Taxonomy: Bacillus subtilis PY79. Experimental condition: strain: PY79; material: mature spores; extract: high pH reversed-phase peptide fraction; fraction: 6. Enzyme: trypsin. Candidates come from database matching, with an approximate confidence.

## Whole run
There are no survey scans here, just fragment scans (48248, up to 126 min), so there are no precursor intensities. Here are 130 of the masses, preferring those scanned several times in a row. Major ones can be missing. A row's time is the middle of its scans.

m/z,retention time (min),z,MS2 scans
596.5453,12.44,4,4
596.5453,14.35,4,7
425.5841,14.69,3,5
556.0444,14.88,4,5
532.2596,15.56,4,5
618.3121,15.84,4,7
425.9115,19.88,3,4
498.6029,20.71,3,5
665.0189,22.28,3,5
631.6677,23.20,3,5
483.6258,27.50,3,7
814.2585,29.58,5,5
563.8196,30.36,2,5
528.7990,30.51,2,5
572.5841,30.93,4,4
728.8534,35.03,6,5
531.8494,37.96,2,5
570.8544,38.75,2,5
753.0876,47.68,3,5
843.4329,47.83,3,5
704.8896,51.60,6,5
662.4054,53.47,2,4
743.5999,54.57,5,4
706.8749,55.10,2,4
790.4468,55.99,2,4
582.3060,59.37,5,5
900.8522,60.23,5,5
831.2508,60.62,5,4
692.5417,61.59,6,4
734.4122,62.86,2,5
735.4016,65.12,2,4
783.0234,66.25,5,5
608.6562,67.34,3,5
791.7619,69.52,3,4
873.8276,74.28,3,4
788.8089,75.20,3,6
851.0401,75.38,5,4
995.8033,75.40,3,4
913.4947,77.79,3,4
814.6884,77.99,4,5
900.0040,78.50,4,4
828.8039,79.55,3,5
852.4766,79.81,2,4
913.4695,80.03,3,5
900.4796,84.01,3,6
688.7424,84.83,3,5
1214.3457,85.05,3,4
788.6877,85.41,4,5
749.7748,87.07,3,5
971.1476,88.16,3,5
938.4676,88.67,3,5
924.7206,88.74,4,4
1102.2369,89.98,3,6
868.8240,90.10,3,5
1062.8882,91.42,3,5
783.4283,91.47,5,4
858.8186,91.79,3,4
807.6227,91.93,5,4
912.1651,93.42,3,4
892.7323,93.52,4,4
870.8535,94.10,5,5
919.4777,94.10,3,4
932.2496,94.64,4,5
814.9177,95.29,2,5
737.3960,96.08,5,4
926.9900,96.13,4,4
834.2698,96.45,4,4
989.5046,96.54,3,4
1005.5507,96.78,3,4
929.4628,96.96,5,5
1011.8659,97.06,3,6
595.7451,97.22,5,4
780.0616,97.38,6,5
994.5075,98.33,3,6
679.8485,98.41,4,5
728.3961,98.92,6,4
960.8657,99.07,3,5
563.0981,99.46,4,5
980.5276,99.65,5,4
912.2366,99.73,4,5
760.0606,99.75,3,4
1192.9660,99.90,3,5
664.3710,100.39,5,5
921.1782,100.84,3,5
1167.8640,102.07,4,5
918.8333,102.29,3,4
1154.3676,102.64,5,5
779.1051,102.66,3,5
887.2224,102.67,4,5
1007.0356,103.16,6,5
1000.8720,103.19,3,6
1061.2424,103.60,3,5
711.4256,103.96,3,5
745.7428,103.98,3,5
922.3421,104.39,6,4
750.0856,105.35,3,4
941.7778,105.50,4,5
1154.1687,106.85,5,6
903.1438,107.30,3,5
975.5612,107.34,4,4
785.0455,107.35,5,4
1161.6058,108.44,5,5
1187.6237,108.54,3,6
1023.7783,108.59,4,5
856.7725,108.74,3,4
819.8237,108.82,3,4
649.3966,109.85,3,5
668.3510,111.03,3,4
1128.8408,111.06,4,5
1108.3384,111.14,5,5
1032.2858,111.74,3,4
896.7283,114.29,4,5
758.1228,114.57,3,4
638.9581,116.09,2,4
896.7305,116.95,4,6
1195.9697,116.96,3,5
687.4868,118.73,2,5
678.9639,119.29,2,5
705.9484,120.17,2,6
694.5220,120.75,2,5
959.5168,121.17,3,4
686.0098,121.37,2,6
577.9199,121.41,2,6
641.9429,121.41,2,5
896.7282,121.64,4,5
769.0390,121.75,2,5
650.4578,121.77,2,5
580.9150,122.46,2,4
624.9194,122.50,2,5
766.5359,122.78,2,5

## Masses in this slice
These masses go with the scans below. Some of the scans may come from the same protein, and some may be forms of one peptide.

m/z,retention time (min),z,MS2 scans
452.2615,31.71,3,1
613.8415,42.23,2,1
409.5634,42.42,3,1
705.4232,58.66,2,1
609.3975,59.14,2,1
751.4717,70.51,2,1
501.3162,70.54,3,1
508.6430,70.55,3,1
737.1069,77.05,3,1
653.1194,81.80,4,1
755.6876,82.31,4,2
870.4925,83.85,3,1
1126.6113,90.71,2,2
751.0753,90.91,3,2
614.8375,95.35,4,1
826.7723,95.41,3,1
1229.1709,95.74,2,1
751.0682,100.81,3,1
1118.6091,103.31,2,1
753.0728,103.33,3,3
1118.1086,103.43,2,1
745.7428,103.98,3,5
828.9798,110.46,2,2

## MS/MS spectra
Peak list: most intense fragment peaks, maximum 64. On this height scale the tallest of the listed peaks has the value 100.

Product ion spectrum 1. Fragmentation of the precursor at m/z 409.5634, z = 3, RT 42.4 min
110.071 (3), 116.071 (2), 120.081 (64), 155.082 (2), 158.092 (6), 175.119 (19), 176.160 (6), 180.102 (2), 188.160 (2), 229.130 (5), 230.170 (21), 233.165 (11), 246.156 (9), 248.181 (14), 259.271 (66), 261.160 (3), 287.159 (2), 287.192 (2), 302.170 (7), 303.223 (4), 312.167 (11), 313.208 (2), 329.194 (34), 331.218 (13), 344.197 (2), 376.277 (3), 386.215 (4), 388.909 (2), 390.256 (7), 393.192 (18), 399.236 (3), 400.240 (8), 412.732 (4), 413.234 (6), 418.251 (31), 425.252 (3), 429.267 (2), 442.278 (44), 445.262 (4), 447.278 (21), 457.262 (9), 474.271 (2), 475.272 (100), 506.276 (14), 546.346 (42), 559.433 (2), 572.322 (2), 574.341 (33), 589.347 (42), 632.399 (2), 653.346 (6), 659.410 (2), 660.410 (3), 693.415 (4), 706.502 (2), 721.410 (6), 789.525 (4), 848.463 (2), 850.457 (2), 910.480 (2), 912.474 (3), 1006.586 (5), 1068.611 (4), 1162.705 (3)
Matched peaks: {"175.119": "y1 +R", "246.156": "y2 +A", "393.192": "y3 +M[Oxidation]", "506.276": "y4 +I", "653.346": "y5 +F", "331.218": "b1 +[TMT6plex]-T", "418.251": "b2 +S", "475.272": "b3 +G", "574.341": "b4 +V", "721.410": "b5 +F", "158.092": "y1-NH3", "229.130": "y2-NH3", "329.194": "y3-CH4SO", "442.278": "y4-CH4SO", "589.347": "y5-CH4SO", "400.240": "b2-H2O", "457.262": "b3-H2O", "303.223": "a1", "390.256": "a2", "447.278": "a3", "546.346": "a4", "693.415": "a5", "233.165": "int. FI-CO", "261.160": "int. FI", "120.081": "immonium F", "230.170": "intact tag"}
Candidate: [TMT6plex]-TSGVFIM[Oxidation]AR
Reliability: 99%
Other contenders: nothing close

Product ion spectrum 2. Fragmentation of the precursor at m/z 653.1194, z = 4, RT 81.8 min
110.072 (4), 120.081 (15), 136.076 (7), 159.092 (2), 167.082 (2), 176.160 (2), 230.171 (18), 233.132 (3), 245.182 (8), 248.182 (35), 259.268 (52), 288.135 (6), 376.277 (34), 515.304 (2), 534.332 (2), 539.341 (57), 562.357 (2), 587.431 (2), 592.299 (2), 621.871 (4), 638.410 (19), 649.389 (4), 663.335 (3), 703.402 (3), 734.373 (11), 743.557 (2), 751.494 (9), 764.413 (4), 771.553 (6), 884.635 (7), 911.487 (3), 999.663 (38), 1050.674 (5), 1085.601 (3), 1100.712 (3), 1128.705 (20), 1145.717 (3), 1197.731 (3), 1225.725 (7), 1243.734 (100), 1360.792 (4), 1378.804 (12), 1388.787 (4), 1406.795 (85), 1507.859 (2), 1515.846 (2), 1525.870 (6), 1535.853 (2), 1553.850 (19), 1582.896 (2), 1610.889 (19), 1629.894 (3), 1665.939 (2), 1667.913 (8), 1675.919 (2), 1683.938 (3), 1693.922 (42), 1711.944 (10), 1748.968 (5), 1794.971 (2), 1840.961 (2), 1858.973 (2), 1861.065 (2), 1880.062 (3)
Matched peaks: {"376.277": "y1 +K[TMT6plex]", "539.341": "y2 +Y", "638.410": "y3 +V", "751.494": "y4 +L", "587.431": "b1 +[TMT6plex]-K[TMT6plex]", "771.553": "b3 +AL", "884.635": "b4 +L", "999.663": "b5 +D", "1128.705": "b6 +E", "1243.734": "b7 +N[Deamidated]", "1406.795": "b8 +Y", "1610.889": "b10 +FG", "1711.944": "b11 +T", "1858.973": "b12 +M[Oxidation]", "1225.725": "b7-H2O", "1388.787": "b8-H2O", "1535.853": "b9-H2O", "1693.922": "b11-H2O", "1794.971": "b12-CH4SO", "1840.961": "b12-H2O", "743.557": "a3", "1100.712": "a6", "1378.804": "a8", "1582.896": "a10", "1683.938": "a11", "120.081": "immonium F", "136.076": "immonium Y", "230.171": "intact tag"}
Candidate: [TMT6plex]-K[TMT6plex]ALLDEN[Deamidated]YFGTM[Oxidation]LVYK[TMT6plex]
Reliability: 99%
Other contenders: nothing close

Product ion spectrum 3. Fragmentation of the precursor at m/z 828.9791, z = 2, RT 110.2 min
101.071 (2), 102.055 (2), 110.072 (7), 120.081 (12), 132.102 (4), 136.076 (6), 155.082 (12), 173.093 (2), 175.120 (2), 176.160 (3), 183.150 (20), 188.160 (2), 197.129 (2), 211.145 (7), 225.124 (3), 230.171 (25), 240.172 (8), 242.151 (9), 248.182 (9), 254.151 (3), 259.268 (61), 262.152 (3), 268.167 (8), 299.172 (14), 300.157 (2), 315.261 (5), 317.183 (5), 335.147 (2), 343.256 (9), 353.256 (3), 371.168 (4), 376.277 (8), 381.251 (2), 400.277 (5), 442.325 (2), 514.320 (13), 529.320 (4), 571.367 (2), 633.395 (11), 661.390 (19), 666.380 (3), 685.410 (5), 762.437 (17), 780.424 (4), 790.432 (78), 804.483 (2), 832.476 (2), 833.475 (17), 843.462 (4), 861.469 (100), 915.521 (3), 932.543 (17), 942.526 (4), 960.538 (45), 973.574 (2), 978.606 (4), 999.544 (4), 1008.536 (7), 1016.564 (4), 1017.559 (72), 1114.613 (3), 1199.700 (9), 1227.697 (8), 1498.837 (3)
Matched peaks: {"132.102": "y1 +L", "317.183": "y3 +QG", "343.256": "b1 +[TMT6plex]-L", "400.277": "b2 +G", "514.320": "b3 +N", "661.390": "b4 +F", "790.432": "b5 +E", "861.469": "b6 +A", "960.538": "b7 +V", "1017.559": "b8 +G", "1114.613": "b9 +P", "1227.697": "b10 +I", "299.172": "y3-H2O", "300.157": "y3-NH3", "843.462": "b6-H2O", "942.526": "b7-H2O", "999.544": "b8-H2O", "315.261": "a1", "633.395": "a4", "762.437": "a5", "833.475": "a6", "932.543": "a7", "1199.700": "a10", "155.082": "int. GP", "183.150": "int. PI-CO", "211.145": "int. PI", "242.151": "int. LQ", "254.151": "int. VGP", "268.167": "int. GPI", "381.251": "int. GPIL", "101.071": "immonium Q", "102.055": "immonium E", "120.081": "immonium F", "230.171": "intact tag"}
Candidate: [TMT6plex]-LGNFEAVGPILQGL
Reliability: 99%
Other contenders: nothing close

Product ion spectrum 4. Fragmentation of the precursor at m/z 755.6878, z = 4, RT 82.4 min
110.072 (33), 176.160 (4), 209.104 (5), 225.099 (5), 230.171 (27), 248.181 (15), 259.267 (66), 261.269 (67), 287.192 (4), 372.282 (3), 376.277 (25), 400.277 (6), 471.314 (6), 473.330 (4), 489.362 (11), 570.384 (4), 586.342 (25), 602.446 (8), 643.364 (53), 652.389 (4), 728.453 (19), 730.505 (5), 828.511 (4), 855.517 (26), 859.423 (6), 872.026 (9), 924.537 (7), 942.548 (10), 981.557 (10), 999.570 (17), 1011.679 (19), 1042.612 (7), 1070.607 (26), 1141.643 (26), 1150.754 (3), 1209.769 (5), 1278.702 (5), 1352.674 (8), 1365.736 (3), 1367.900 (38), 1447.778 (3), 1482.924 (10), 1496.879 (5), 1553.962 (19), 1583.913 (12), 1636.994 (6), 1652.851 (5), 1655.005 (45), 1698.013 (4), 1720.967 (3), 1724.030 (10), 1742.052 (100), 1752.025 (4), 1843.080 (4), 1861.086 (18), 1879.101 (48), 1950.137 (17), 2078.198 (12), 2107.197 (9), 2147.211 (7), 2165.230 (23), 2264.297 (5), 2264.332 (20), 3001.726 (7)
Matched peaks: {"376.277": "y1 +K[TMT6plex]", "489.362": "y2 +I", "602.446": "y3 +I", "730.505": "y4 +Q", "1011.679": "y7 +PAL", "1367.900": "y10 +TVR", "1482.924": "y11 +D", "1553.962": "y12 +A", "1655.005": "y13 +T", "1742.052": "y14 +S", "1879.101": "y15 +H", "1950.137": "y16 +A", "2078.198": "y18 +GA", "2165.230": "y19 +S", "2264.297": "y20 +V", "287.192": "b1 +[TMT6plex]-G", "400.277": "b2 +L", "471.314": "b3 +A", "586.342": "b4 +D", "643.364": "b5 +G", "855.517": "b7 +LV", "942.548": "b8 +S", "999.570": "b9 +G", "1070.607": "b10 +A", "1141.643": "b11 +A", "1278.702": "b12 +H", "1365.736": "b13 +S", "1652.851": "b16 +TAD", "1150.754": "y8-NH3", "1636.994": "y13-H2O", "1724.030": "y14-H2O", "1861.086": "y15-H2O", "2147.211": "y19-H2O", "924.537": "b8-H2O", "981.557": "b9-H2O", "372.282": "a2", "1042.612": "a10", "209.104": "int. AH", "225.099": "int. HS", "110.072": "immonium H", "230.171": "intact tag"}
Candidate: [TMT6plex]-GLADGLVSGAAHSTADTVRPALQIIK[TMT6plex]
Reliability: 99%
Other contenders: nothing close

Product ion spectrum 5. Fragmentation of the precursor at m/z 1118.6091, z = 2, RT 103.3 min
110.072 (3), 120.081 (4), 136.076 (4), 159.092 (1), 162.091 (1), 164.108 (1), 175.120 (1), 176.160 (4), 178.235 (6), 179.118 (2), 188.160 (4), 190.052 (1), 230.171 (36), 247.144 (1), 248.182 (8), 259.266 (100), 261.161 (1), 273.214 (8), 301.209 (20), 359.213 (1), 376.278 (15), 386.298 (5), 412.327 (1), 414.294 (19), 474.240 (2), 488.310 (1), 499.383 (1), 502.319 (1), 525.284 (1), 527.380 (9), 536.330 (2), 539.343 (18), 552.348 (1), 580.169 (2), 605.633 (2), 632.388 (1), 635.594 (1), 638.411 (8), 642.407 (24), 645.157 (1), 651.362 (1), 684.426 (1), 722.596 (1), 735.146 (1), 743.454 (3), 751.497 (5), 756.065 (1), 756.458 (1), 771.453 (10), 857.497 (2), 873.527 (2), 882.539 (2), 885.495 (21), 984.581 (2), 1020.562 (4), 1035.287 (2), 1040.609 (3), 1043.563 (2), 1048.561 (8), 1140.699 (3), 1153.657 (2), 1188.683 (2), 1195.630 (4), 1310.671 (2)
Matched peaks: {"376.278": "y1 +K[TMT6plex]", "539.343": "y2 +Y", "638.411": "y3 +V", "751.497": "y4 +L", "882.539": "y5 +M", "1040.609": "y7 +GT", "301.209": "b1 +[TMT6plex]-A", "414.294": "b2 +L", "527.380": "b3 +L", "642.407": "b4 +D", "771.453": "b5 +E", "885.495": "b6 +N", "1048.561": "b7 +Y", "1195.630": "b8 +F", "273.214": "a1", "386.298": "a2", "499.383": "a3", "743.454": "a5", "857.497": "a6", "1020.562": "a7", "120.081": "immonium F", "136.076": "immonium Y", "230.171": "intact tag"}
Candidate: [TMT6plex]-ALLDENYFGTMLVYK[TMT6plex] picked at isotope +1
Reliability: 99%
Other contenders: nothing close

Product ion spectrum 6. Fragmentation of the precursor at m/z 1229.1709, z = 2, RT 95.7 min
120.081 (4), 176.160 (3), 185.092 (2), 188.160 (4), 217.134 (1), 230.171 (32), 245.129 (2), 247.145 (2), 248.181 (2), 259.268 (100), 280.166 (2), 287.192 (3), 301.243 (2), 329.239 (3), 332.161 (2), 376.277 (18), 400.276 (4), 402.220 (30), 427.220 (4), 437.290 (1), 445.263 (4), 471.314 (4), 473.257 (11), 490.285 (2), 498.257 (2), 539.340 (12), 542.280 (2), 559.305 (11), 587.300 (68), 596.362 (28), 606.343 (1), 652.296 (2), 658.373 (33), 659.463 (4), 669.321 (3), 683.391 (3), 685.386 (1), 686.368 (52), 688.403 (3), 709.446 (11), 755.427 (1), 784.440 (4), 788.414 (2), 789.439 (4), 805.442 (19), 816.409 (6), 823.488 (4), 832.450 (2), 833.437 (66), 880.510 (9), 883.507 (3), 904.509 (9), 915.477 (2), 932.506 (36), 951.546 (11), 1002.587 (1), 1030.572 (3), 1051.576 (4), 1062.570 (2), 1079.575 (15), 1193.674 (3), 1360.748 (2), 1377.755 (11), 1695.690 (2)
Matched peaks: {"376.277": "y1 +K[TMT6plex]", "539.340": "y2 +Y", "596.362": "y3 +G", "709.446": "y4 +I", "823.488": "y5 +N", "880.510": "y6 +G", "951.546": "y7 +A", "1193.674": "y9 +LE", "1377.755": "y11 +PS", "287.192": "b1 +[TMT6plex]-G", "402.220": "b2 +D", "473.257": "b3 +A", "587.300": "b4 +N", "686.368": "b5 +V", "833.437": "b6 +F", "932.506": "b7 +V", "1079.575": "b8 +F", "1062.570": "y8-H2O", "816.409": "b6-NH3", "915.477": "b7-NH3", "445.263": "a3", "559.305": "a4", "658.373": "a5", "805.442": "a6", "904.509": "a7", "1051.576": "a8", "185.092": "int. PS", "217.134": "int. FP-CO", "245.129": "int. FP", "247.145": "int. VF", "332.161": "int. FPS", "427.220": "int. PSLE", "498.257": "int. PSLEA", "120.081": "immonium F", "230.171": "intact tag"}
Candidate: [TMT6plex]-GDANVFVFPSLEAGNIGYK[TMT6plex] picked at isotope +1
Reliability: 99%
Other contenders: nothing close

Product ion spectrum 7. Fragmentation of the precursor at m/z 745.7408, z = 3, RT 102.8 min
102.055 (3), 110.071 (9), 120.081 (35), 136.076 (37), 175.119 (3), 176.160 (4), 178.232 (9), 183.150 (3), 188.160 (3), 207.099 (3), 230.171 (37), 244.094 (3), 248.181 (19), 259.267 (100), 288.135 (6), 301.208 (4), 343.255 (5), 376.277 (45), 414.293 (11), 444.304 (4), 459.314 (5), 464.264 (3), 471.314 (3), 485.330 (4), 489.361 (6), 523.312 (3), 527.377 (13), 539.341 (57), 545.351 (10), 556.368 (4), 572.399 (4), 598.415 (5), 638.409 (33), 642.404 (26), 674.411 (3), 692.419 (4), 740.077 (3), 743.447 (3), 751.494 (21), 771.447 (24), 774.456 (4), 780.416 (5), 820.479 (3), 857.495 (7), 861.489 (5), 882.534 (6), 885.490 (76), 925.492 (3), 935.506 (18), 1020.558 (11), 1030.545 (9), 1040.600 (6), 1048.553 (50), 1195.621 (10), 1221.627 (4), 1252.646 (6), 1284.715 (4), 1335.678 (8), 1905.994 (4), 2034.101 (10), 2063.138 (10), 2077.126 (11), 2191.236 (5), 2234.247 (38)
Relative to scan 2, this peptide measures about 374.25 Da lighter. The peaks in common include scan 2's y1, y2, y3 and y4.
Matched peaks: {"376.277": "y1 +K[TMT6plex]", "539.341": "y2 +Y", "638.409": "y3 +V", "751.494": "y4 +L", "882.534": "y5 +M", "1040.600": "y7 +GT", "301.208": "b1 +[TMT6plex]-A", "414.293": "b2 +L", "527.377": "b3 +L", "642.404": "b4 +D", "771.447": "b5 +E", "885.490": "b6 +N", "1048.553": "b7 +Y", "1195.621": "b8 +F", "1252.646": "b9 +G", "1030.545": "b7-H2O", "1335.678": "b10-H2O", "743.447": "a5", "857.495": "a6", "1020.558": "a7", "244.094": "int. EN", "102.055": "immonium E", "120.081": "immonium F", "136.076": "immonium Y", "230.171": "intact tag"}
Candidate: [TMT6plex]-ALLDENYFGTMLVYK[TMT6plex]
Reliability: 99%
Other contenders: nothing close

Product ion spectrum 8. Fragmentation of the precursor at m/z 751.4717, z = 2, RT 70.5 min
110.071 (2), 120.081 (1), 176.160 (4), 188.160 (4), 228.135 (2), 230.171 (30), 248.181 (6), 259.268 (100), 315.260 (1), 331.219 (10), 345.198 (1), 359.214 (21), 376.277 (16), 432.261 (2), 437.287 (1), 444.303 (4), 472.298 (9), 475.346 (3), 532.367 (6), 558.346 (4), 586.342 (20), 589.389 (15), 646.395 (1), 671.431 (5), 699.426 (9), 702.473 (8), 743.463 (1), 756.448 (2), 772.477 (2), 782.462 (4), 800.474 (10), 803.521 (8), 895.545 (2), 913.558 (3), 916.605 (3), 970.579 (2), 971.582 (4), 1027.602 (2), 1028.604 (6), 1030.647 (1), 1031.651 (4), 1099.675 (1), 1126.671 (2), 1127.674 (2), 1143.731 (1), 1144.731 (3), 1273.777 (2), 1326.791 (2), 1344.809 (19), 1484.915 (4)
Matched peaks: {"376.277": "y1 +K[TMT6plex]", "475.346": "y2 +V", "532.367": "y3 +G", "589.389": "y4 +G", "702.473": "y5 +L", "803.521": "y6 +T", "916.605": "y7 +L", "1030.647": "y8 +N", "1143.731": "y9 +L", "359.214": "b1 +[TMT6plex]-E", "472.298": "b2 +L", "586.342": "b3 +N", "699.426": "b4 +L", "800.474": "b5 +T", "913.558": "b6 +L", "970.579": "b7 +G", "1027.602": "b8 +G", "1126.671": "b9 +V", "782.462": "b5-H2O", "895.545": "b6-H2O", "331.219": "a1", "444.303": "a2", "558.346": "a3", "671.431": "a4", "772.477": "a5", "228.135": "int. LN", "230.171": "intact tag", "1127.674": "b9 isotope"}
Candidate: [TMT6plex]-ELNLTLGGVK[TMT6plex]
Reliability: 99%
Other contenders: nothing close

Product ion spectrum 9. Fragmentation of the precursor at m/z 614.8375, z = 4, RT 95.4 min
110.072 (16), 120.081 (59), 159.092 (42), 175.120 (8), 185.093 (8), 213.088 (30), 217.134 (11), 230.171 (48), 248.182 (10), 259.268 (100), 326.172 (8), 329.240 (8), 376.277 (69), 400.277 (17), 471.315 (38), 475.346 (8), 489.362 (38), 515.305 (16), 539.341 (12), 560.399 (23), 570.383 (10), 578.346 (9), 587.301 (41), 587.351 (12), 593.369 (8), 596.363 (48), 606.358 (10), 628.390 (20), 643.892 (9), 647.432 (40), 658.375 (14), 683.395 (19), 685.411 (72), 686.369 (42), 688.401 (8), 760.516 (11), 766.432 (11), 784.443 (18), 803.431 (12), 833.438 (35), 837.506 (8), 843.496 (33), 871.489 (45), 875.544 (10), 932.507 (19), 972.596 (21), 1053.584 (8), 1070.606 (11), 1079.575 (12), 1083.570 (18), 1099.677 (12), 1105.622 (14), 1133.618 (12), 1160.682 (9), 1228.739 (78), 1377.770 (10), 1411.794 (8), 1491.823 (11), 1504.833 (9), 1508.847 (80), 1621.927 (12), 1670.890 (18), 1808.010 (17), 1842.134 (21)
Matched peaks: {"376.277": "y1 +K[TMT6plex]", "539.341": "y2 +Y", "596.363": "y3 +G", "1377.770": "y11", "587.301": "b4", "686.369": "b5 +V", "833.438": "b6 +F", "932.507": "b7 +V", "1079.575": "b8 +F", "658.375": "a5", "120.081": "immonium F", "230.171": "intact tag"}
Candidate: [TMT6plex]-GDANVFVFPSLEAGNIGYK[TMT6plex]
Reliability: 90%
Other contenders: nothing close
Likely co-fragmented peptide: [TMT6plex]-EVGLGWPDLSALK[TMT6plex], charge 3, m/z 615.03; its peaks: y2 489.362, b3 515.305, y3 560.399, b4 628.390, y4 647.432, b5 685.411, y5 760.516, b6 871.489, y6 875.544, y7 972.596, b8 1083.570

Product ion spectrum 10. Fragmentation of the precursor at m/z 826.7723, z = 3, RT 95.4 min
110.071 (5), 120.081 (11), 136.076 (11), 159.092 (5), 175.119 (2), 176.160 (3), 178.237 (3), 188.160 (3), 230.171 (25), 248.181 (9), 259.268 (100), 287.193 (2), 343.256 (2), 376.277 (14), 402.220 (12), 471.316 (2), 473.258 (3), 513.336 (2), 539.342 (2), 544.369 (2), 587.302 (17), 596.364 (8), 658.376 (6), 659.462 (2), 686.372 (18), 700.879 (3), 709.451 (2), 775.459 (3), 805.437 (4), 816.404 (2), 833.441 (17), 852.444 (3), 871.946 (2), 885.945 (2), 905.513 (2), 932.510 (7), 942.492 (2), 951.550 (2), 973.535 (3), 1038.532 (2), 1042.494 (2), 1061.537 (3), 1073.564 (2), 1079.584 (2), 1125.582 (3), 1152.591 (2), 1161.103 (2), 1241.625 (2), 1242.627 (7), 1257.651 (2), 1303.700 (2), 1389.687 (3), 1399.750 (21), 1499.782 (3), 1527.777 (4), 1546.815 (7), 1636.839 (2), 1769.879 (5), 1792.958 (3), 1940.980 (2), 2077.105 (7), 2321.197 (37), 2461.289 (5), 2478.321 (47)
Relative to scan 9, this peptide measures about 21.97 Da heavier. Recurring here: scan 9's b4, b5, b6, b7, b8, y1, y2 and y3. Moved by the same mass: scan 9's y11 to 1399.750.
Matched peaks: {"376.277": "y1 +K[TMT6plex]", "539.342": "y2 +Y", "596.364": "y3 +G", "709.451": "y4 +I", "951.550": "y7 +AGN", "1399.750": "y11", "1546.815": "y12 +F", "1792.958": "y14 +FV", "2077.105": "y17 +ANV", "287.193": "b1 +[TMT6plex]-G", "402.220": "b2 +D", "473.258": "b3 +A", "587.302": "b4 +N", "686.372": "b5 +V", "833.441": "b6 +F", "932.510": "b7 +V", "1079.584": "b8 +F", "1527.777": "b12", "1769.879": "b15 +AGN", "658.376": "a5", "1499.782": "a12", "2478.321": "p", "120.081": "immonium F", "136.076": "immonium Y", "230.171": "intact tag"}
Candidate: [TMT6plex]-GDANVFVFPSLEAGNIGYK[TMT6plex], carrying a sodium ion in place of a proton (+21.982 Da) at an undetermined site
Reliability: 90%
Other contenders: nothing close

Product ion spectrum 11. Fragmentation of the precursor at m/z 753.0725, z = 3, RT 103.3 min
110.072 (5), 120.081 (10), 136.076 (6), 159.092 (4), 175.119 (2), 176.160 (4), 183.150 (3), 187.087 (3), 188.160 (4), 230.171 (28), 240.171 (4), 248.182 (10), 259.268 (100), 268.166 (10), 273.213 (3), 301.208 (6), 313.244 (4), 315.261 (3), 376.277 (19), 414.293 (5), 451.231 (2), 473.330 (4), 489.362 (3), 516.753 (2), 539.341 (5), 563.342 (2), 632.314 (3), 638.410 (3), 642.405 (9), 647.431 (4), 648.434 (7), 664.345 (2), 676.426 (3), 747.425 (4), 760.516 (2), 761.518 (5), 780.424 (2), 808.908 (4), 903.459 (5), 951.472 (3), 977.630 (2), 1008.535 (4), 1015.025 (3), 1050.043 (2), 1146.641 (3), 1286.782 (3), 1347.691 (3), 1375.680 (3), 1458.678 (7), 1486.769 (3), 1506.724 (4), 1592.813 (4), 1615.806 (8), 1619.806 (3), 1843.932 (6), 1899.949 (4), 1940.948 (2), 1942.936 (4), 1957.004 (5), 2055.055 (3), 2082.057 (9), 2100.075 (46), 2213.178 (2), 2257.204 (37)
Compared with scan 7, the neutral mass is about 22.00 Da heavier. Shared peaks include that scan's b1, b2, b4, y1, y2 and y3.
Matched peaks: {"376.277": "y1 +K[TMT6plex]", "539.341": "y2 +Y", "638.410": "y3 +V", "1615.806": "y11", "1843.932": "y13 +LD", "1957.004": "y14 +L", "301.208": "b1 +[TMT6plex]-A", "414.293": "b2 +L", "642.405": "b4 +LD", "1375.680": "b10", "1506.724": "b11 +M", "1619.806": "b12 +L", "273.213": "a1", "2257.204": "p", "120.081": "immonium F", "136.076": "immonium Y", "230.171": "intact tag"}
Candidate: [TMT6plex]-ALLDENYFGTMLVYK[TMT6plex] plus a sodium ion in place of a proton (+21.982 Da), site not determined
Reliability: 90%
Other contenders: nothing close

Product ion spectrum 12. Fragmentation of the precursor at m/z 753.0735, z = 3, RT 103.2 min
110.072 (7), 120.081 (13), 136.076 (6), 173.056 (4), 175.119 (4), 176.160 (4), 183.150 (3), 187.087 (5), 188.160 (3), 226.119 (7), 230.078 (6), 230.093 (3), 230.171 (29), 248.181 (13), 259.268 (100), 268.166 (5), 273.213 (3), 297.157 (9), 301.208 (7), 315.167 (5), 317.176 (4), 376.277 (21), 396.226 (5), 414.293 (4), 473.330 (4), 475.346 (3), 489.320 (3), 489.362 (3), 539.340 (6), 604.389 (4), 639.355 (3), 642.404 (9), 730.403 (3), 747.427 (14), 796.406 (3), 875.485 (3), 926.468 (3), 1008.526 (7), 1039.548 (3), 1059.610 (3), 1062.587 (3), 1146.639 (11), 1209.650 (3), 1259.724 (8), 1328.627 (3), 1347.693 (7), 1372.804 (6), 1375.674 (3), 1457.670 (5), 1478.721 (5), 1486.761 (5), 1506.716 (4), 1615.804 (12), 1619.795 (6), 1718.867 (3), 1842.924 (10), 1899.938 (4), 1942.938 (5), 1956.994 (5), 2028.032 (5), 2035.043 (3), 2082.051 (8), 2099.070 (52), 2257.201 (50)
The same neutral mass and time as scan 11, whose b2, b4, b10, b11, b12, y2, y11 and y14 are here too. So this is probably the same peptide, although on its own this scan gives no match.
Matched peaks: -
Candidate: no confident match

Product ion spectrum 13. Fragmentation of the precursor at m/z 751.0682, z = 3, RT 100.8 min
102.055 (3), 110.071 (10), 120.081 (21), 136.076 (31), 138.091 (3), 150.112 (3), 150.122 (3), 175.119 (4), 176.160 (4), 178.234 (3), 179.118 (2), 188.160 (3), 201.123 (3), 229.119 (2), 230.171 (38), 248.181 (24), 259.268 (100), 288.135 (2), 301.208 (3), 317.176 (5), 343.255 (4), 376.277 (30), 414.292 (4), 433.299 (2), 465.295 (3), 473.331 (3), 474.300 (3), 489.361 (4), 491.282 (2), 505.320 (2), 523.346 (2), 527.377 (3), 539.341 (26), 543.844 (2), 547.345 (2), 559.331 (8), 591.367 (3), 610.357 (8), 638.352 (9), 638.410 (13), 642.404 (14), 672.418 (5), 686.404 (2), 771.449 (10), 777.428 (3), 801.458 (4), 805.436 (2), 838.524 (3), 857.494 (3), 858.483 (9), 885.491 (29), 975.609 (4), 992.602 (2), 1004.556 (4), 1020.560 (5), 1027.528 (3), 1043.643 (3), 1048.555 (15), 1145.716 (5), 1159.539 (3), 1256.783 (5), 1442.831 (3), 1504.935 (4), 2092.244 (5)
Against scan 7, the neutral mass is about 15.98 Da heavier. The peaks in common include scan 7's b3, b4, b5, b6, b7, y1, y2 and y3.
Matched peaks: {"376.277": "y1 +K[TMT6plex]", "539.341": "y2 +Y", "638.410": "y3 +V", "301.208": "b1 +[TMT6plex]-A", "414.292": "b2 +L", "527.377": "b3 +L", "642.404": "b4 +D", "771.449": "b5 +E", "885.491": "b6 +N", "1048.555": "b7 +Y", "992.602": "y7-CH4SO", "857.494": "a6", "1020.560": "a7", "102.055": "immonium E", "120.081": "immonium F", "136.076": "immonium Y", "230.171": "intact tag"}
Candidate: [TMT6plex]-ALLDENYFGTM[Oxidation]LVYK[TMT6plex]
Reliability: 90%
Other contenders: nothing close

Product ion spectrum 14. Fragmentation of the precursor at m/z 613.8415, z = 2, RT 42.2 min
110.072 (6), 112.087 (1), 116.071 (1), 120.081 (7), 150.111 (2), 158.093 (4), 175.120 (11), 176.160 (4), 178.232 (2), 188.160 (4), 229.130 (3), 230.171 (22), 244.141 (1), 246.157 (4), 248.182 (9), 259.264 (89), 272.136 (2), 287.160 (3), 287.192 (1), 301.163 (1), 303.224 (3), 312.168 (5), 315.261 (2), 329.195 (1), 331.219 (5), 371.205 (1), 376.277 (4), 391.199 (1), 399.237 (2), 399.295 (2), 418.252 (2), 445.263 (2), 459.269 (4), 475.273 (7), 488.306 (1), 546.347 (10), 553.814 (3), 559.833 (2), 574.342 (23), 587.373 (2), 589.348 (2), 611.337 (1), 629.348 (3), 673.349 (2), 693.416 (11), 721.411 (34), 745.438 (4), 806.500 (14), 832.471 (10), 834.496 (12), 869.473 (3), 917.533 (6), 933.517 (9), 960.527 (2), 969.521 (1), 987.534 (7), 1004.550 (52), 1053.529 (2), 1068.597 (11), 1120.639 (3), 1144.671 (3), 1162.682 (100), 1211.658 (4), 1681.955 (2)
Same neutral mass as scan 1, at another charge and at about the same time. Recurring here: that scan's b1, b2, b3, b4, b5, y1 and y2.
Matched peaks: {"175.120": "y1 +R", "246.157": "y2 +A", "331.219": "b1 +[TMT6plex]-T", "418.252": "b2 +S", "475.273": "b3 +G", "574.342": "b4 +V", "721.411": "b5 +F", "834.496": "b6 +I", "158.093": "y1-NH3", "229.130": "y2-NH3", "329.195": "y3-CH4SO", "589.348": "y5-CH4SO", "745.438": "y7-CH4SO", "832.471": "y8-CH4SO", "917.533": "b7-CH4SO", "303.224": "a1", "546.347": "a4", "693.416": "a5", "806.500": "a6", "391.199": "int. SGVF", "112.087": "immonium R-NH3", "120.081": "immonium F", "230.171": "intact tag"}
Candidate: [TMT6plex]-TSGVFIM[Oxidation]AR
Reliability: 99%
Other contenders: nothing close

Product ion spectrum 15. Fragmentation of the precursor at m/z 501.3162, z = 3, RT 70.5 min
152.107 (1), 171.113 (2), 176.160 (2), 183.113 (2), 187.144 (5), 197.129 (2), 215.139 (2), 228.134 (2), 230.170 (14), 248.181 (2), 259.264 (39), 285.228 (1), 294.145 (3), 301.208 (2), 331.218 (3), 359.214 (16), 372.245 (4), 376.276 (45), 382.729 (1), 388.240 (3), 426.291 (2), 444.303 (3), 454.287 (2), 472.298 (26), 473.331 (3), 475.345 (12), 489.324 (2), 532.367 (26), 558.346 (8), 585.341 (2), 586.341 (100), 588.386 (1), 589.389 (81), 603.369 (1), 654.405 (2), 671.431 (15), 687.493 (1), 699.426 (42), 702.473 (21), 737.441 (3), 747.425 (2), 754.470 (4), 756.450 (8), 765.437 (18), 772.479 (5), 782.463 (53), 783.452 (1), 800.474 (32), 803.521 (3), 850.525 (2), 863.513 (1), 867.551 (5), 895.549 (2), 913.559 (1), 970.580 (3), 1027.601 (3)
The same neutral mass as scan 8, in a different charge state and at about the same time. Shared peaks include that scan's b7, b8, y1, y2, y3, y4, y5 and y6.
Matched peaks: {"376.276": "y1 +K[TMT6plex]", "475.345": "y2 +V", "532.367": "y3 +G", "589.389": "y4 +G", "702.473": "y5 +L", "803.521": "y6 +T", "359.214": "b1 +[TMT6plex]-E", "472.298": "b2 +L", "586.341": "b3 +N", "699.426": "b4 +L", "800.474": "b5 +T", "913.559": "b6 +L", "970.580": "b7 +G", "1027.601": "b8 +G", "454.287": "b2-H2O", "782.463": "b5-H2O", "783.452": "b5-NH3", "895.549": "b6-H2O", "331.218": "a1", "444.303": "a2", "558.346": "a3", "671.431": "a4", "772.479": "a5", "171.113": "int. LG", "187.144": "int. LT-CO", "197.129": "int. LT-H2O", "215.139": "int. LT", "228.134": "int. LN", "230.170": "intact tag"}
Candidate: [TMT6plex]-ELNLTLGGVK[TMT6plex]
Reliability: 99%
Other contenders: nothing close

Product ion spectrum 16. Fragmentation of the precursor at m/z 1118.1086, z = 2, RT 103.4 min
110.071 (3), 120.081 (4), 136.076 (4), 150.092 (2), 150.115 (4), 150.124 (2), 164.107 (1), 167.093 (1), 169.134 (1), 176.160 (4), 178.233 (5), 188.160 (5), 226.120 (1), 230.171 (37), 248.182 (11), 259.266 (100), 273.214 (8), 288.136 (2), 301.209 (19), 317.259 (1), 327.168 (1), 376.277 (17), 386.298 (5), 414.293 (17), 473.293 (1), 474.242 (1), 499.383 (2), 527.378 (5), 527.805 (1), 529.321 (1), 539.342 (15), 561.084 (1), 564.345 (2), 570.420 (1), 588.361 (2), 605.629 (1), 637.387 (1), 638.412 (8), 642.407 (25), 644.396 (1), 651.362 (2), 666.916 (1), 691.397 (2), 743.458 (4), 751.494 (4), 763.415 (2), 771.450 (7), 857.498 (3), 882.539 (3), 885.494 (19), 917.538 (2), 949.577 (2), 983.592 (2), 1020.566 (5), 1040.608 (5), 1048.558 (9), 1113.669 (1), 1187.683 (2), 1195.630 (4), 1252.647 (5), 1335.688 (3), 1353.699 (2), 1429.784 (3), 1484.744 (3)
The same neutral mass as scan 7, at another charge. The peaks in common include scan 7's b8, b9, y1, y2, y3, y4, y5 and y7.
Matched peaks: {"376.277": "y1 +K[TMT6plex]", "539.342": "y2 +Y", "638.412": "y3 +V", "751.494": "y4 +L", "882.539": "y5 +M", "983.592": "y6 +T", "1040.608": "y7 +G", "1187.683": "y8 +F", "301.209": "b1 +[TMT6plex]-A", "414.293": "b2 +L", "527.378": "b3 +L", "642.407": "b4 +D", "771.450": "b5 +E", "885.494": "b6 +N", "1048.558": "b7 +Y", "1195.630": "b8 +F", "1252.647": "b9 +G", "1353.699": "b10 +T", "1484.744": "b11 +M", "1335.688": "b10-H2O", "273.214": "a1", "386.298": "a2", "499.383": "a3", "743.458": "a5", "857.498": "a6", "1020.566": "a7", "120.081": "immonium F", "136.076": "immonium Y", "230.171": "intact tag"}
Candidate: [TMT6plex]-ALLDENYFGTMLVYK[TMT6plex]
Reliability: 99%
Other contenders: nothing close

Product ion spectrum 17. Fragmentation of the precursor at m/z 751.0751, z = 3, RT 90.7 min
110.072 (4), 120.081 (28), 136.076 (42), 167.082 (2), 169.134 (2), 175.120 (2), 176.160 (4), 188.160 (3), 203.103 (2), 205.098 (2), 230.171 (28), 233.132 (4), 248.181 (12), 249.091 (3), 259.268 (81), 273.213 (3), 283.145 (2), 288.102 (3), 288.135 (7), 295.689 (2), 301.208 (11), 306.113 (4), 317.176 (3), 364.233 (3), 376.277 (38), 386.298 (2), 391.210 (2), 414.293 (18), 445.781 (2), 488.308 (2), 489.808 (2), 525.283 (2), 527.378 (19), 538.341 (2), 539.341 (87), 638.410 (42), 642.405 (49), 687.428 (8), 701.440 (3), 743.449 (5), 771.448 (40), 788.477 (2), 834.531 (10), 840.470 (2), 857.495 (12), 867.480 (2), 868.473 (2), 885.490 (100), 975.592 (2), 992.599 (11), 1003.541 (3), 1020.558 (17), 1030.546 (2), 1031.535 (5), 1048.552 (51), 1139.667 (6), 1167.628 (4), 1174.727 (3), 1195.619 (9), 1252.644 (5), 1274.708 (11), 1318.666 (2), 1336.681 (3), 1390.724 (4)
Same precursor as scan 13, but 10 min earlier. Shared peaks include that scan's b3, b4, b5, b6, b7, y1, y2 and y3.
Matched peaks: {"376.277": "y1 +K[TMT6plex]", "539.341": "y2 +Y", "638.410": "y3 +V", "301.208": "b1 +[TMT6plex]-A", "414.293": "b2 +L", "527.378": "b3 +L", "642.405": "b4 +D", "771.448": "b5 +E", "885.490": "b6 +N", "1048.552": "b7 +Y", "1195.619": "b8 +F", "1252.644": "b9 +G", "834.531": "y5-CH4SO", "992.599": "y7-CH4SO", "1139.667": "y8-CH4SO", "867.480": "b6-H2O", "868.473": "b6-NH3", "1030.546": "b7-H2O", "1031.535": "b7-NH3", "273.213": "a1", "386.298": "a2", "743.449": "a5", "857.495": "a6", "1020.558": "a7", "1167.628": "a8", "205.098": "int. FG", "249.091": "int. TM[Oxidation]", "288.102": "int. GTM[Oxidation]-H2O", "306.113": "int. GTM[Oxidation]", "120.081": "immonium F", "136.076": "immonium Y", "230.171": "intact tag"}
Candidate: [TMT6plex]-ALLDENYFGTM[Oxidation]LVYK[TMT6plex]
Reliability: 99%
Other contenders: nothing close

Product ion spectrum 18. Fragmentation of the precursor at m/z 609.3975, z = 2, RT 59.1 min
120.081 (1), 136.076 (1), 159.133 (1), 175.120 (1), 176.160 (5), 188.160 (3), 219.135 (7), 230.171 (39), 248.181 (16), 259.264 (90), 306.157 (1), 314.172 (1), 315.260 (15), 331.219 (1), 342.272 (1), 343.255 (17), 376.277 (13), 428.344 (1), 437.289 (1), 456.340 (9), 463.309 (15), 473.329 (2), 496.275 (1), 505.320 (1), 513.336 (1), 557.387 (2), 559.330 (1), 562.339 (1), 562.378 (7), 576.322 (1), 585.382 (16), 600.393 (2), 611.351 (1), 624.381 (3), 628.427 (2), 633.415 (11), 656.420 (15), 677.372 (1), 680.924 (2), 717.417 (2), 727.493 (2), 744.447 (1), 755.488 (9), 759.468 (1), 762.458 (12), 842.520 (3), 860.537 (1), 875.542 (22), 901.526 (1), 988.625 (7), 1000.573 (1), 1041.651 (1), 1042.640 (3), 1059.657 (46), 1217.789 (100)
Matched peaks: {"376.277": "y1 +K[TMT6plex]", "463.309": "y2 +S", "562.378": "y3 +V", "633.415": "y4 +A", "762.458": "y5 +E", "875.542": "y6 +L", "343.255": "b1 +[TMT6plex]-I", "456.340": "b2 +L", "585.382": "b3 +E", "656.420": "b4 +A", "755.488": "b5 +V", "842.520": "b6 +S", "744.447": "y5-H2O", "315.260": "a1", "428.344": "a2", "557.387": "a3", "628.427": "a4", "727.493": "a5", "600.393": "p-H2O^2", "1217.789": "p", "314.172": "int. LEA", "230.171": "intact tag"}
Candidate: [TMT6plex]-ILEAVSK[TMT6plex]
Reliability: 99%
Other contenders: nothing close

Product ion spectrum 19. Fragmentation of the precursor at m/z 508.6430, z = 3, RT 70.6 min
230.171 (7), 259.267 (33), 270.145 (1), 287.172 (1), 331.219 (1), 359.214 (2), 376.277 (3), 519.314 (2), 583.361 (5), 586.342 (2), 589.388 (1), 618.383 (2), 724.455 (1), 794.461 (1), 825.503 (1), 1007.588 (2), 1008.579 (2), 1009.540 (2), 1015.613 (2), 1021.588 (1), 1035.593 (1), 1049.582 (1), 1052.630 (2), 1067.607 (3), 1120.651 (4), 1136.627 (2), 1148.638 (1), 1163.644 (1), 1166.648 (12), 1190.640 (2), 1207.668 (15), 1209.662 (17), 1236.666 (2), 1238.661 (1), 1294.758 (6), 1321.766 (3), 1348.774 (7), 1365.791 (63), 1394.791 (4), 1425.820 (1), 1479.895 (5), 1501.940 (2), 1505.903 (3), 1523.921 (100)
Matched peaks: -
Candidate: not identified

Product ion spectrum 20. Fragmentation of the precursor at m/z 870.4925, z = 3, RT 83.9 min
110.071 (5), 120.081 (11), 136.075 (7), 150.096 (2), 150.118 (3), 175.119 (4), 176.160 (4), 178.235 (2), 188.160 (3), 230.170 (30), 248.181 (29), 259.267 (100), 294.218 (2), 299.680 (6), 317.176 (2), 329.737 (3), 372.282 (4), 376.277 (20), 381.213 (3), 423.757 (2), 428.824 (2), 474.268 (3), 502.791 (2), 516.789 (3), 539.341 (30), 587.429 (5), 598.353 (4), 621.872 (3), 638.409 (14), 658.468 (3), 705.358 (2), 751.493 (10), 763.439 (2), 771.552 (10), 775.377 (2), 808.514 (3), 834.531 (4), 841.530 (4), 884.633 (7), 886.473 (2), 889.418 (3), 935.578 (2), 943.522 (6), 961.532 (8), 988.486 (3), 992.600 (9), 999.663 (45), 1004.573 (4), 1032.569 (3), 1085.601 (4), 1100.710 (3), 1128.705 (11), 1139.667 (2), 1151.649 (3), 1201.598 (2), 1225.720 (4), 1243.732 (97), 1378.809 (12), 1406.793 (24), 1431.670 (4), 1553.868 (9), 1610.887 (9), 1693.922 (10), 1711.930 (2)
Same neutral mass as scan 2, in a different charge state, but 2 min later. Recurring here: scan 2's b7, b8, b10, b11, y1, y2, y3 and y4.
Matched peaks: {"376.277": "y1 +K[TMT6plex]", "539.341": "y2 +Y", "638.409": "y3 +V", "751.493": "y4 +L", "587.429": "b1 +[TMT6plex]-K[TMT6plex]", "294.218": "b1^2", "658.468": "b2 +A", "329.737": "b2^2", "771.552": "b3 +L", "884.633": "b4 +L", "999.663": "b5 +D", "1128.705": "b6 +E", "1243.732": "b7 +N[Deamidated]", "1406.793": "b8 +Y", "1553.868": "b9 +F", "1610.887": "b10 +G", "1711.930": "b11 +T", "834.531": "y5-CH4SO", "935.578": "y6-CH4SO", "992.600": "y7-CH4SO", "1139.667": "y8-CH4SO", "1225.720": "b7-H2O", "1693.922": "b11-H2O", "1100.710": "a6", "1378.809": "a8", "120.081": "immonium F", "136.075": "immonium Y", "230.170": "intact tag"}
Candidate: [TMT6plex]-K[TMT6plex]ALLDEN[Deamidated]YFGTM[Oxidation]LVYK[TMT6plex]
Reliability: 99%
Other contenders: nothing close

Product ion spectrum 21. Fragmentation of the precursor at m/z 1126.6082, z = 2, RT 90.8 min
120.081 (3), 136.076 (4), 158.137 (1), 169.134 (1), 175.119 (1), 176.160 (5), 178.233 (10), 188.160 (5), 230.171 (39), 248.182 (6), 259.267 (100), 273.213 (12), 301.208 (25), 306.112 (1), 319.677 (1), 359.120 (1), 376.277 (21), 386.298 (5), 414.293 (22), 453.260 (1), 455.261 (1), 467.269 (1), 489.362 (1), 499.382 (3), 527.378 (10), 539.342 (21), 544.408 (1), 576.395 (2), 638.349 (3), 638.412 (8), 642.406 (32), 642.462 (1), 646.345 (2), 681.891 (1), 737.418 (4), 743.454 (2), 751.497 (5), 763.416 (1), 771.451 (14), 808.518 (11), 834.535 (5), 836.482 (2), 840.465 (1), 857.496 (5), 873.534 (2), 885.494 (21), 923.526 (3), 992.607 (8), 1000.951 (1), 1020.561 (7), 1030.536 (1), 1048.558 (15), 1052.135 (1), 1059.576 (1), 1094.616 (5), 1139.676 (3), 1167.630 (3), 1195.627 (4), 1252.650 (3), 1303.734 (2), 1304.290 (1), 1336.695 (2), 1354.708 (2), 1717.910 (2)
Matched peaks: {"376.277": "y1 +K[TMT6plex]", "539.342": "y2 +Y", "638.412": "y3 +V", "751.497": "y4 +L", "301.208": "b1 +[TMT6plex]-A", "414.293": "b2 +L", "527.378": "b3 +L", "642.406": "b4 +D", "771.451": "b5 +E", "885.494": "b6 +N", "1048.558": "b7 +Y", "1195.627": "b8 +F", "1252.650": "b9 +G", "834.535": "y5-CH4SO", "992.607": "y7-CH4SO", "1139.676": "y8-CH4SO", "273.213": "a1", "386.298": "a2", "499.382": "a3", "743.454": "a5", "857.496": "a6", "1020.561": "a7", "1167.630": "a8", "306.112": "int. GTM[Oxidation]", "359.120": "int. DEN", "120.081": "immonium F", "136.076": "immonium Y", "230.171": "intact tag"}
Candidate: [TMT6plex]-ALLDENYFGTM[Oxidation]LVYK[TMT6plex] picked at isotope +1
Reliability: 99%
Other contenders: nothing close

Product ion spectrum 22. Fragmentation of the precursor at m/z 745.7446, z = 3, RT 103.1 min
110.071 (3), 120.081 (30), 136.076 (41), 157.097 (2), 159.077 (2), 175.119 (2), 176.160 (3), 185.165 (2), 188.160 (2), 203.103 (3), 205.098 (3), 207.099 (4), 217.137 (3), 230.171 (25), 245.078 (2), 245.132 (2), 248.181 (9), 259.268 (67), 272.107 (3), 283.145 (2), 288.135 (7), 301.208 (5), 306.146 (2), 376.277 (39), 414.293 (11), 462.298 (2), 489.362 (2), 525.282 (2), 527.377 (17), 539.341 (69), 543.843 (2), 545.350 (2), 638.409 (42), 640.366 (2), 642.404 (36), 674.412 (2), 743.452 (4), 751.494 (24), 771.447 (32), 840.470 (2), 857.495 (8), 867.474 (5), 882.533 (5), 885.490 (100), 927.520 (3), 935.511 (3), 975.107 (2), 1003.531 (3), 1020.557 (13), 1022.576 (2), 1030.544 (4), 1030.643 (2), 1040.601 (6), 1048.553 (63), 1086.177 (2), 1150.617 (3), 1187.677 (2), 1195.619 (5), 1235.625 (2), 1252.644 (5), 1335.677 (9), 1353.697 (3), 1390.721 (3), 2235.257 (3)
The same neutral mass as scan 16, at another charge and at about the same time. Recurring here: that scan's b10, y1, y2, y3, y4, y5, y7 and y8.
Matched peaks: {"376.277": "y1 +K[TMT6plex]", "539.341": "y2 +Y", "638.409": "y3 +V", "751.494": "y4 +L", "882.533": "y5 +M", "1040.601": "y7 +GT", "1187.677": "y8 +F", "301.208": "b1 +[TMT6plex]-A", "414.293": "b2 +L", "527.377": "b3 +L", "642.404": "b4 +D", "771.447": "b5 +E", "885.490": "b6 +N", "1048.553": "b7 +Y", "1195.619": "b8 +F", "1252.644": "b9 +G", "1353.697": "b10 +T", "867.474": "b6-H2O", "1030.544": "b7-H2O", "1235.625": "b9-NH3", "1335.677": "b10-H2O", "743.452": "a5", "857.495": "a6", "1020.557": "a7", "159.077": "int. GT", "205.098": "int. FG", "217.137": "int. ML-CO", "245.078": "int. DE", "245.132": "int. ML", "288.135": "int. FGT-H2O", "306.146": "int. FGT", "120.081": "immonium F", "136.076": "immonium Y", "230.171": "intact tag"}
Candidate: [TMT6plex]-ALLDENYFGTMLVYK[TMT6plex]
Reliability: 99%
Other contenders: nothing close

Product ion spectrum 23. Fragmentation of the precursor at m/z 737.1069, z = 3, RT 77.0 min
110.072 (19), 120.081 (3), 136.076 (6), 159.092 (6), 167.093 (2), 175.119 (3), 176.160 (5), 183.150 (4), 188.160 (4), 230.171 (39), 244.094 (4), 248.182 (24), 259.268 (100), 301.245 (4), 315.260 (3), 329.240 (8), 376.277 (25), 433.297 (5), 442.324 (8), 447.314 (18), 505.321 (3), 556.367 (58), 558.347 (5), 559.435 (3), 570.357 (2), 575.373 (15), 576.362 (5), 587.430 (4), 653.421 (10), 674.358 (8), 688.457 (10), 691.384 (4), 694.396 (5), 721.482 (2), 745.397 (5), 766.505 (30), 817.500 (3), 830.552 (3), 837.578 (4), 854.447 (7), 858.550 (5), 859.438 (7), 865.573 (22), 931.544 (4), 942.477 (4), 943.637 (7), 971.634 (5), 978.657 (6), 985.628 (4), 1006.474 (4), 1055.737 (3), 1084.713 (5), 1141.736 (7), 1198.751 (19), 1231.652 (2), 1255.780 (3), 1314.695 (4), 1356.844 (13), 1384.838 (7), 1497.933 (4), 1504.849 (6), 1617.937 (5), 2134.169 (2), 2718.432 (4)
Matched peaks: {"376.277": "y1 +K[TMT6plex]", "447.314": "y2 +A", "575.373": "y3 +Q", "688.457": "y4 +I", "817.500": "y5 +E", "931.544": "y6 +N", "1231.652": "y9 +GNE", "329.240": "b1 +[TMT6plex]-V", "442.324": "b2 +L", "556.367": "b3 +N", "653.421": "b4 +P", "766.505": "b5 +I", "865.573": "b6 +V", "978.657": "b7 +I", "558.347": "y3-NH3", "301.245": "a1", "837.578": "a6", "230.171": "intact tag"}
Candidate: [TMT6plex]-VLNPIVIGNENEIQAK[TMT6plex]
Reliability: 99%
Other contenders: nothing close

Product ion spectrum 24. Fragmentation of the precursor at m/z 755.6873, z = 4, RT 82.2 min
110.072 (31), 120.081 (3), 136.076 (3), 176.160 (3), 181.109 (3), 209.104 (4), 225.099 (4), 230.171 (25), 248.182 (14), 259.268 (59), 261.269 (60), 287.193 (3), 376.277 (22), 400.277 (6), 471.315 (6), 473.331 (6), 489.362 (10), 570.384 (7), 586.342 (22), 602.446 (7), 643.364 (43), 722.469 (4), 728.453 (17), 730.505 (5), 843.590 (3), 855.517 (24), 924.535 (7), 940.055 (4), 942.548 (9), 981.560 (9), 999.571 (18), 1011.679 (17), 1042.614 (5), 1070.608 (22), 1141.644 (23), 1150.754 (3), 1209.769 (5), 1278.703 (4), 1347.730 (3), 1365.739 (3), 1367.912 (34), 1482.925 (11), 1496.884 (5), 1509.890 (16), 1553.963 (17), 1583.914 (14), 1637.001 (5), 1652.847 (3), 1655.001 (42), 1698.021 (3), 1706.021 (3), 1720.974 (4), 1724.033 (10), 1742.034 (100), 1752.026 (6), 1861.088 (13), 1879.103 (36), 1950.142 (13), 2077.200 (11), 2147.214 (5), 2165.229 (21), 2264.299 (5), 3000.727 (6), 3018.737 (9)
The same precursor as scan 4 and at about the same time. Shared peaks include scan 4's y11, y12, y13, y14, y15, y16, y19 and y20.
Matched peaks: {"376.277": "y1 +K[TMT6plex]", "489.362": "y2 +I", "602.446": "y3 +I", "730.505": "y4 +Q", "843.590": "y5 +L", "1011.679": "y7 +PA", "1482.925": "y11", "1553.963": "y12 +A", "1655.001": "y13 +T", "1742.034": "y14 +S", "1879.103": "y15 +H", "940.055": "y15^2", "1950.142": "y16 +A", "2165.229": "y19 +SGA", "2264.299": "y20 +V", "287.193": "b1 +[TMT6plex]-G", "400.277": "b2 +L", "471.315": "b3 +A", "586.342": "b4 +D", "643.364": "b5 +G", "855.517": "b7 +LV", "942.548": "b8 +S", "999.571": "b9 +G", "1070.608": "b10 +A", "1141.644": "b11 +A", "1278.703": "b12 +H", "1365.739": "b13 +S", "1652.847": "b16 +TAD", "1150.754": "y8-NH3", "1637.001": "y13-H2O", "1724.033": "y14-H2O", "1861.088": "y15-H2O", "2147.214": "y19-H2O", "924.535": "b8-H2O", "981.560": "b9-H2O", "1347.730": "b13-H2O", "1042.614": "a10", "181.109": "int. AH-CO", "209.104": "int. AH", "225.099": "int. HS", "110.072": "immonium H", "230.171": "intact tag"}
Candidate: [TMT6plex]-GLADGLVSGAAHSTADTVRPALQIIK[TMT6plex]
Reliability: 99%
Other contenders: nothing close

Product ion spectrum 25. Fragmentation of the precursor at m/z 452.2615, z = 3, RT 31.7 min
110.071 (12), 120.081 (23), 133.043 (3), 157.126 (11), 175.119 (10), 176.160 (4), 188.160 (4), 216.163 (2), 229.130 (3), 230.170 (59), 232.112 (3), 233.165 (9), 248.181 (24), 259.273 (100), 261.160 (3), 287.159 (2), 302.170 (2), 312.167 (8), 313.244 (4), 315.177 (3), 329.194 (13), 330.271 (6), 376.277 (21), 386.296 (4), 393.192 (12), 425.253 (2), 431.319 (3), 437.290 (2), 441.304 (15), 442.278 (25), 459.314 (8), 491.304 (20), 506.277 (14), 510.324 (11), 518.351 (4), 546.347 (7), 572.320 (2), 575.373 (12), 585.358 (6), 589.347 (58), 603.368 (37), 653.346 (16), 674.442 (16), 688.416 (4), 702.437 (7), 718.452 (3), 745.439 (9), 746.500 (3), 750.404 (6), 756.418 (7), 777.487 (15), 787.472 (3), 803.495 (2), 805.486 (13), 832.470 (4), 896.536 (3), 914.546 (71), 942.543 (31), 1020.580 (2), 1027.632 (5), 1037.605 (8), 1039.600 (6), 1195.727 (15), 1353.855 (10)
Compared with scan 14, the neutral mass is about 128.09 Da heavier. Recurring here: that scan's y1. Shifted by that mass: scan 14's b1 to 459.314 (b2 here), b2 to 546.347 (b3 here), b3 to 603.368 (b4 here), b4 to 702.437 (b5 here).
Matched peaks: {"175.119": "y1 +R", "393.192": "y3 +M[Oxidation]A", "506.277": "y4 +I", "653.346": "y5 +F", "459.314": "b2 +K[TMT6plex]T", "546.347": "b3 +S", "603.368": "b4 +G", "702.437": "b5 +V", "425.253": "b6^2 +F", "229.130": "y2-NH3", "329.194": "y3-CH4SO", "442.278": "y4-CH4SO", "589.347": "y5-CH4SO", "688.416": "y6-CH4SO", "745.439": "y7-CH4SO", "832.470": "y8-CH4SO", "441.304": "b2-H2O", "585.358": "b4-H2O", "330.271": "a1", "431.319": "a2", "518.351": "a3", "575.373": "a4", "674.442": "a5", "120.081": "immonium F", "230.170": "intact tag"}
Candidate: K[TMT6plex]TSGVFIM[Oxidation]AR
Reliability: 95%
Other contenders: nothing close

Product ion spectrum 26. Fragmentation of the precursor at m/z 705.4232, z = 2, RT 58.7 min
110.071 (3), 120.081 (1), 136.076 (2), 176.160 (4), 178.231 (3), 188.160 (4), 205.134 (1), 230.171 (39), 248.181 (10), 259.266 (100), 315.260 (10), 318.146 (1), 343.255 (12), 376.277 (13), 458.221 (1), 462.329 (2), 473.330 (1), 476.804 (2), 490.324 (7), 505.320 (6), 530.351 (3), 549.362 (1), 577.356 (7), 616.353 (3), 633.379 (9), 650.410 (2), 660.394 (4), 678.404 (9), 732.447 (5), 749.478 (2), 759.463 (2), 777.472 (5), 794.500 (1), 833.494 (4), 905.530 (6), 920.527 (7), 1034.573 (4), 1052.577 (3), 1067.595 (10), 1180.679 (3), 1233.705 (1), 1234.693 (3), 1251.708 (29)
Matched peaks: {"376.277": "y1 +K[TMT6plex]", "505.320": "y2 +E", "633.379": "y3 +Q", "732.447": "y4 +V", "833.494": "y5 +T", "920.527": "y6 +S", "1067.595": "y7 +F", "343.255": "b1 +[TMT6plex]-L", "490.324": "b2 +F", "577.356": "b3 +S", "678.404": "b4 +T", "777.472": "b5 +V", "905.530": "b6 +Q", "1034.573": "b7 +E", "616.353": "y3-NH3", "660.394": "b4-H2O", "759.463": "b5-H2O", "315.260": "a1", "462.329": "a2", "549.362": "a3", "650.410": "a4", "749.478": "a5", "120.081": "immonium F", "230.171": "intact tag"}
Candidate: [TMT6plex]-LFSTVQEK[TMT6plex]
Reliability: 99%
Other contenders: nothing close

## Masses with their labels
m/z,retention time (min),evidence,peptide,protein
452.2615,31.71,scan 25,K[TMT6plex]TSGVFIM[Oxidation]AR,pta
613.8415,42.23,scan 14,[TMT6plex]-TSGVFIM[Oxidation]AR,pta
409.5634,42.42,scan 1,[TMT6plex]-TSGVFIM[Oxidation]AR,pta
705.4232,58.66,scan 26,[TMT6plex]-LFSTVQEK[TMT6plex],pta
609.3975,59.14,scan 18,[TMT6plex]-ILEAVSK[TMT6plex],pta
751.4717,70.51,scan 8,[TMT6plex]-ELNLTLGGVK[TMT6plex],pta
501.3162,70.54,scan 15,[TMT6plex]-ELNLTLGGVK[TMT6plex],pta
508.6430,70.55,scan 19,unlabelled,-
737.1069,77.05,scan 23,[TMT6plex]-VLNPIVIGNENEIQAK[TMT6plex],pta
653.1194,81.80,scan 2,[TMT6plex]-K[TMT6plex]ALLDEN[Deamidated]YFGTM[Oxidation]LVYK[TMT6plex],pta
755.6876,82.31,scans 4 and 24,[TMT6plex]-GLADGLVSGAAHSTADTVRPALQIIK[TMT6plex],pta
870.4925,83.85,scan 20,[TMT6plex]-K[TMT6plex]ALLDEN[Deamidated]YFGTM[Oxidation]LVYK[TMT6plex],pta
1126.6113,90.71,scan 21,[TMT6plex]-ALLDENYFGTM[Oxidation]LVYK[TMT6plex] picked at isotope +1,pta
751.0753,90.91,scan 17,[TMT6plex]-ALLDENYFGTM[Oxidation]LVYK[TMT6plex],pta
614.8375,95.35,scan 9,[TMT6plex]-GDANVFVFPSLEAGNIGYK[TMT6plex],pta
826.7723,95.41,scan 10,"[TMT6plex]-GDANVFVFPSLEAGNIGYK[TMT6plex], carrying a sodium ion in place of a proton (+21.982 Da) at an undetermined site",pta
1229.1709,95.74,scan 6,[TMT6plex]-GDANVFVFPSLEAGNIGYK[TMT6plex] picked at isotope +1,pta
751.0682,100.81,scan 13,[TMT6plex]-ALLDENYFGTM[Oxidation]LVYK[TMT6plex],pta
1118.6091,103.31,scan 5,[TMT6plex]-ALLDENYFGTMLVYK[TMT6plex] picked at isotope +1,pta
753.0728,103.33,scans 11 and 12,[TMT6plex]-ALLDENYFGTMLVYK[TMT6plex] with a sodium ion in place of a proton (+21.982 Da); the site is not settled,pta
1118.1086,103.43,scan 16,[TMT6plex]-ALLDENYFGTMLVYK[TMT6plex],pta
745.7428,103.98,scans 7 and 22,[TMT6plex]-ALLDENYFGTMLVYK[TMT6plex],pta
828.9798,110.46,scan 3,[TMT6plex]-LGNFEAVGPILQGL,pta

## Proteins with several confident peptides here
- Scans 1, 2, 3, 4, 5, 6, 7, 8, 9, 10, 11, 13, 14, 15, 16, 17, 18, 20, 21, 22, 23, 24, 25 and 26: 11 peptides of Phosphate acetyltransferase (pta, P39646). These scans cover residues 4-11, 29-35, 41-56, 59-68, 100-141, 148-157, 259-277 and 282-295 of its 323 residues.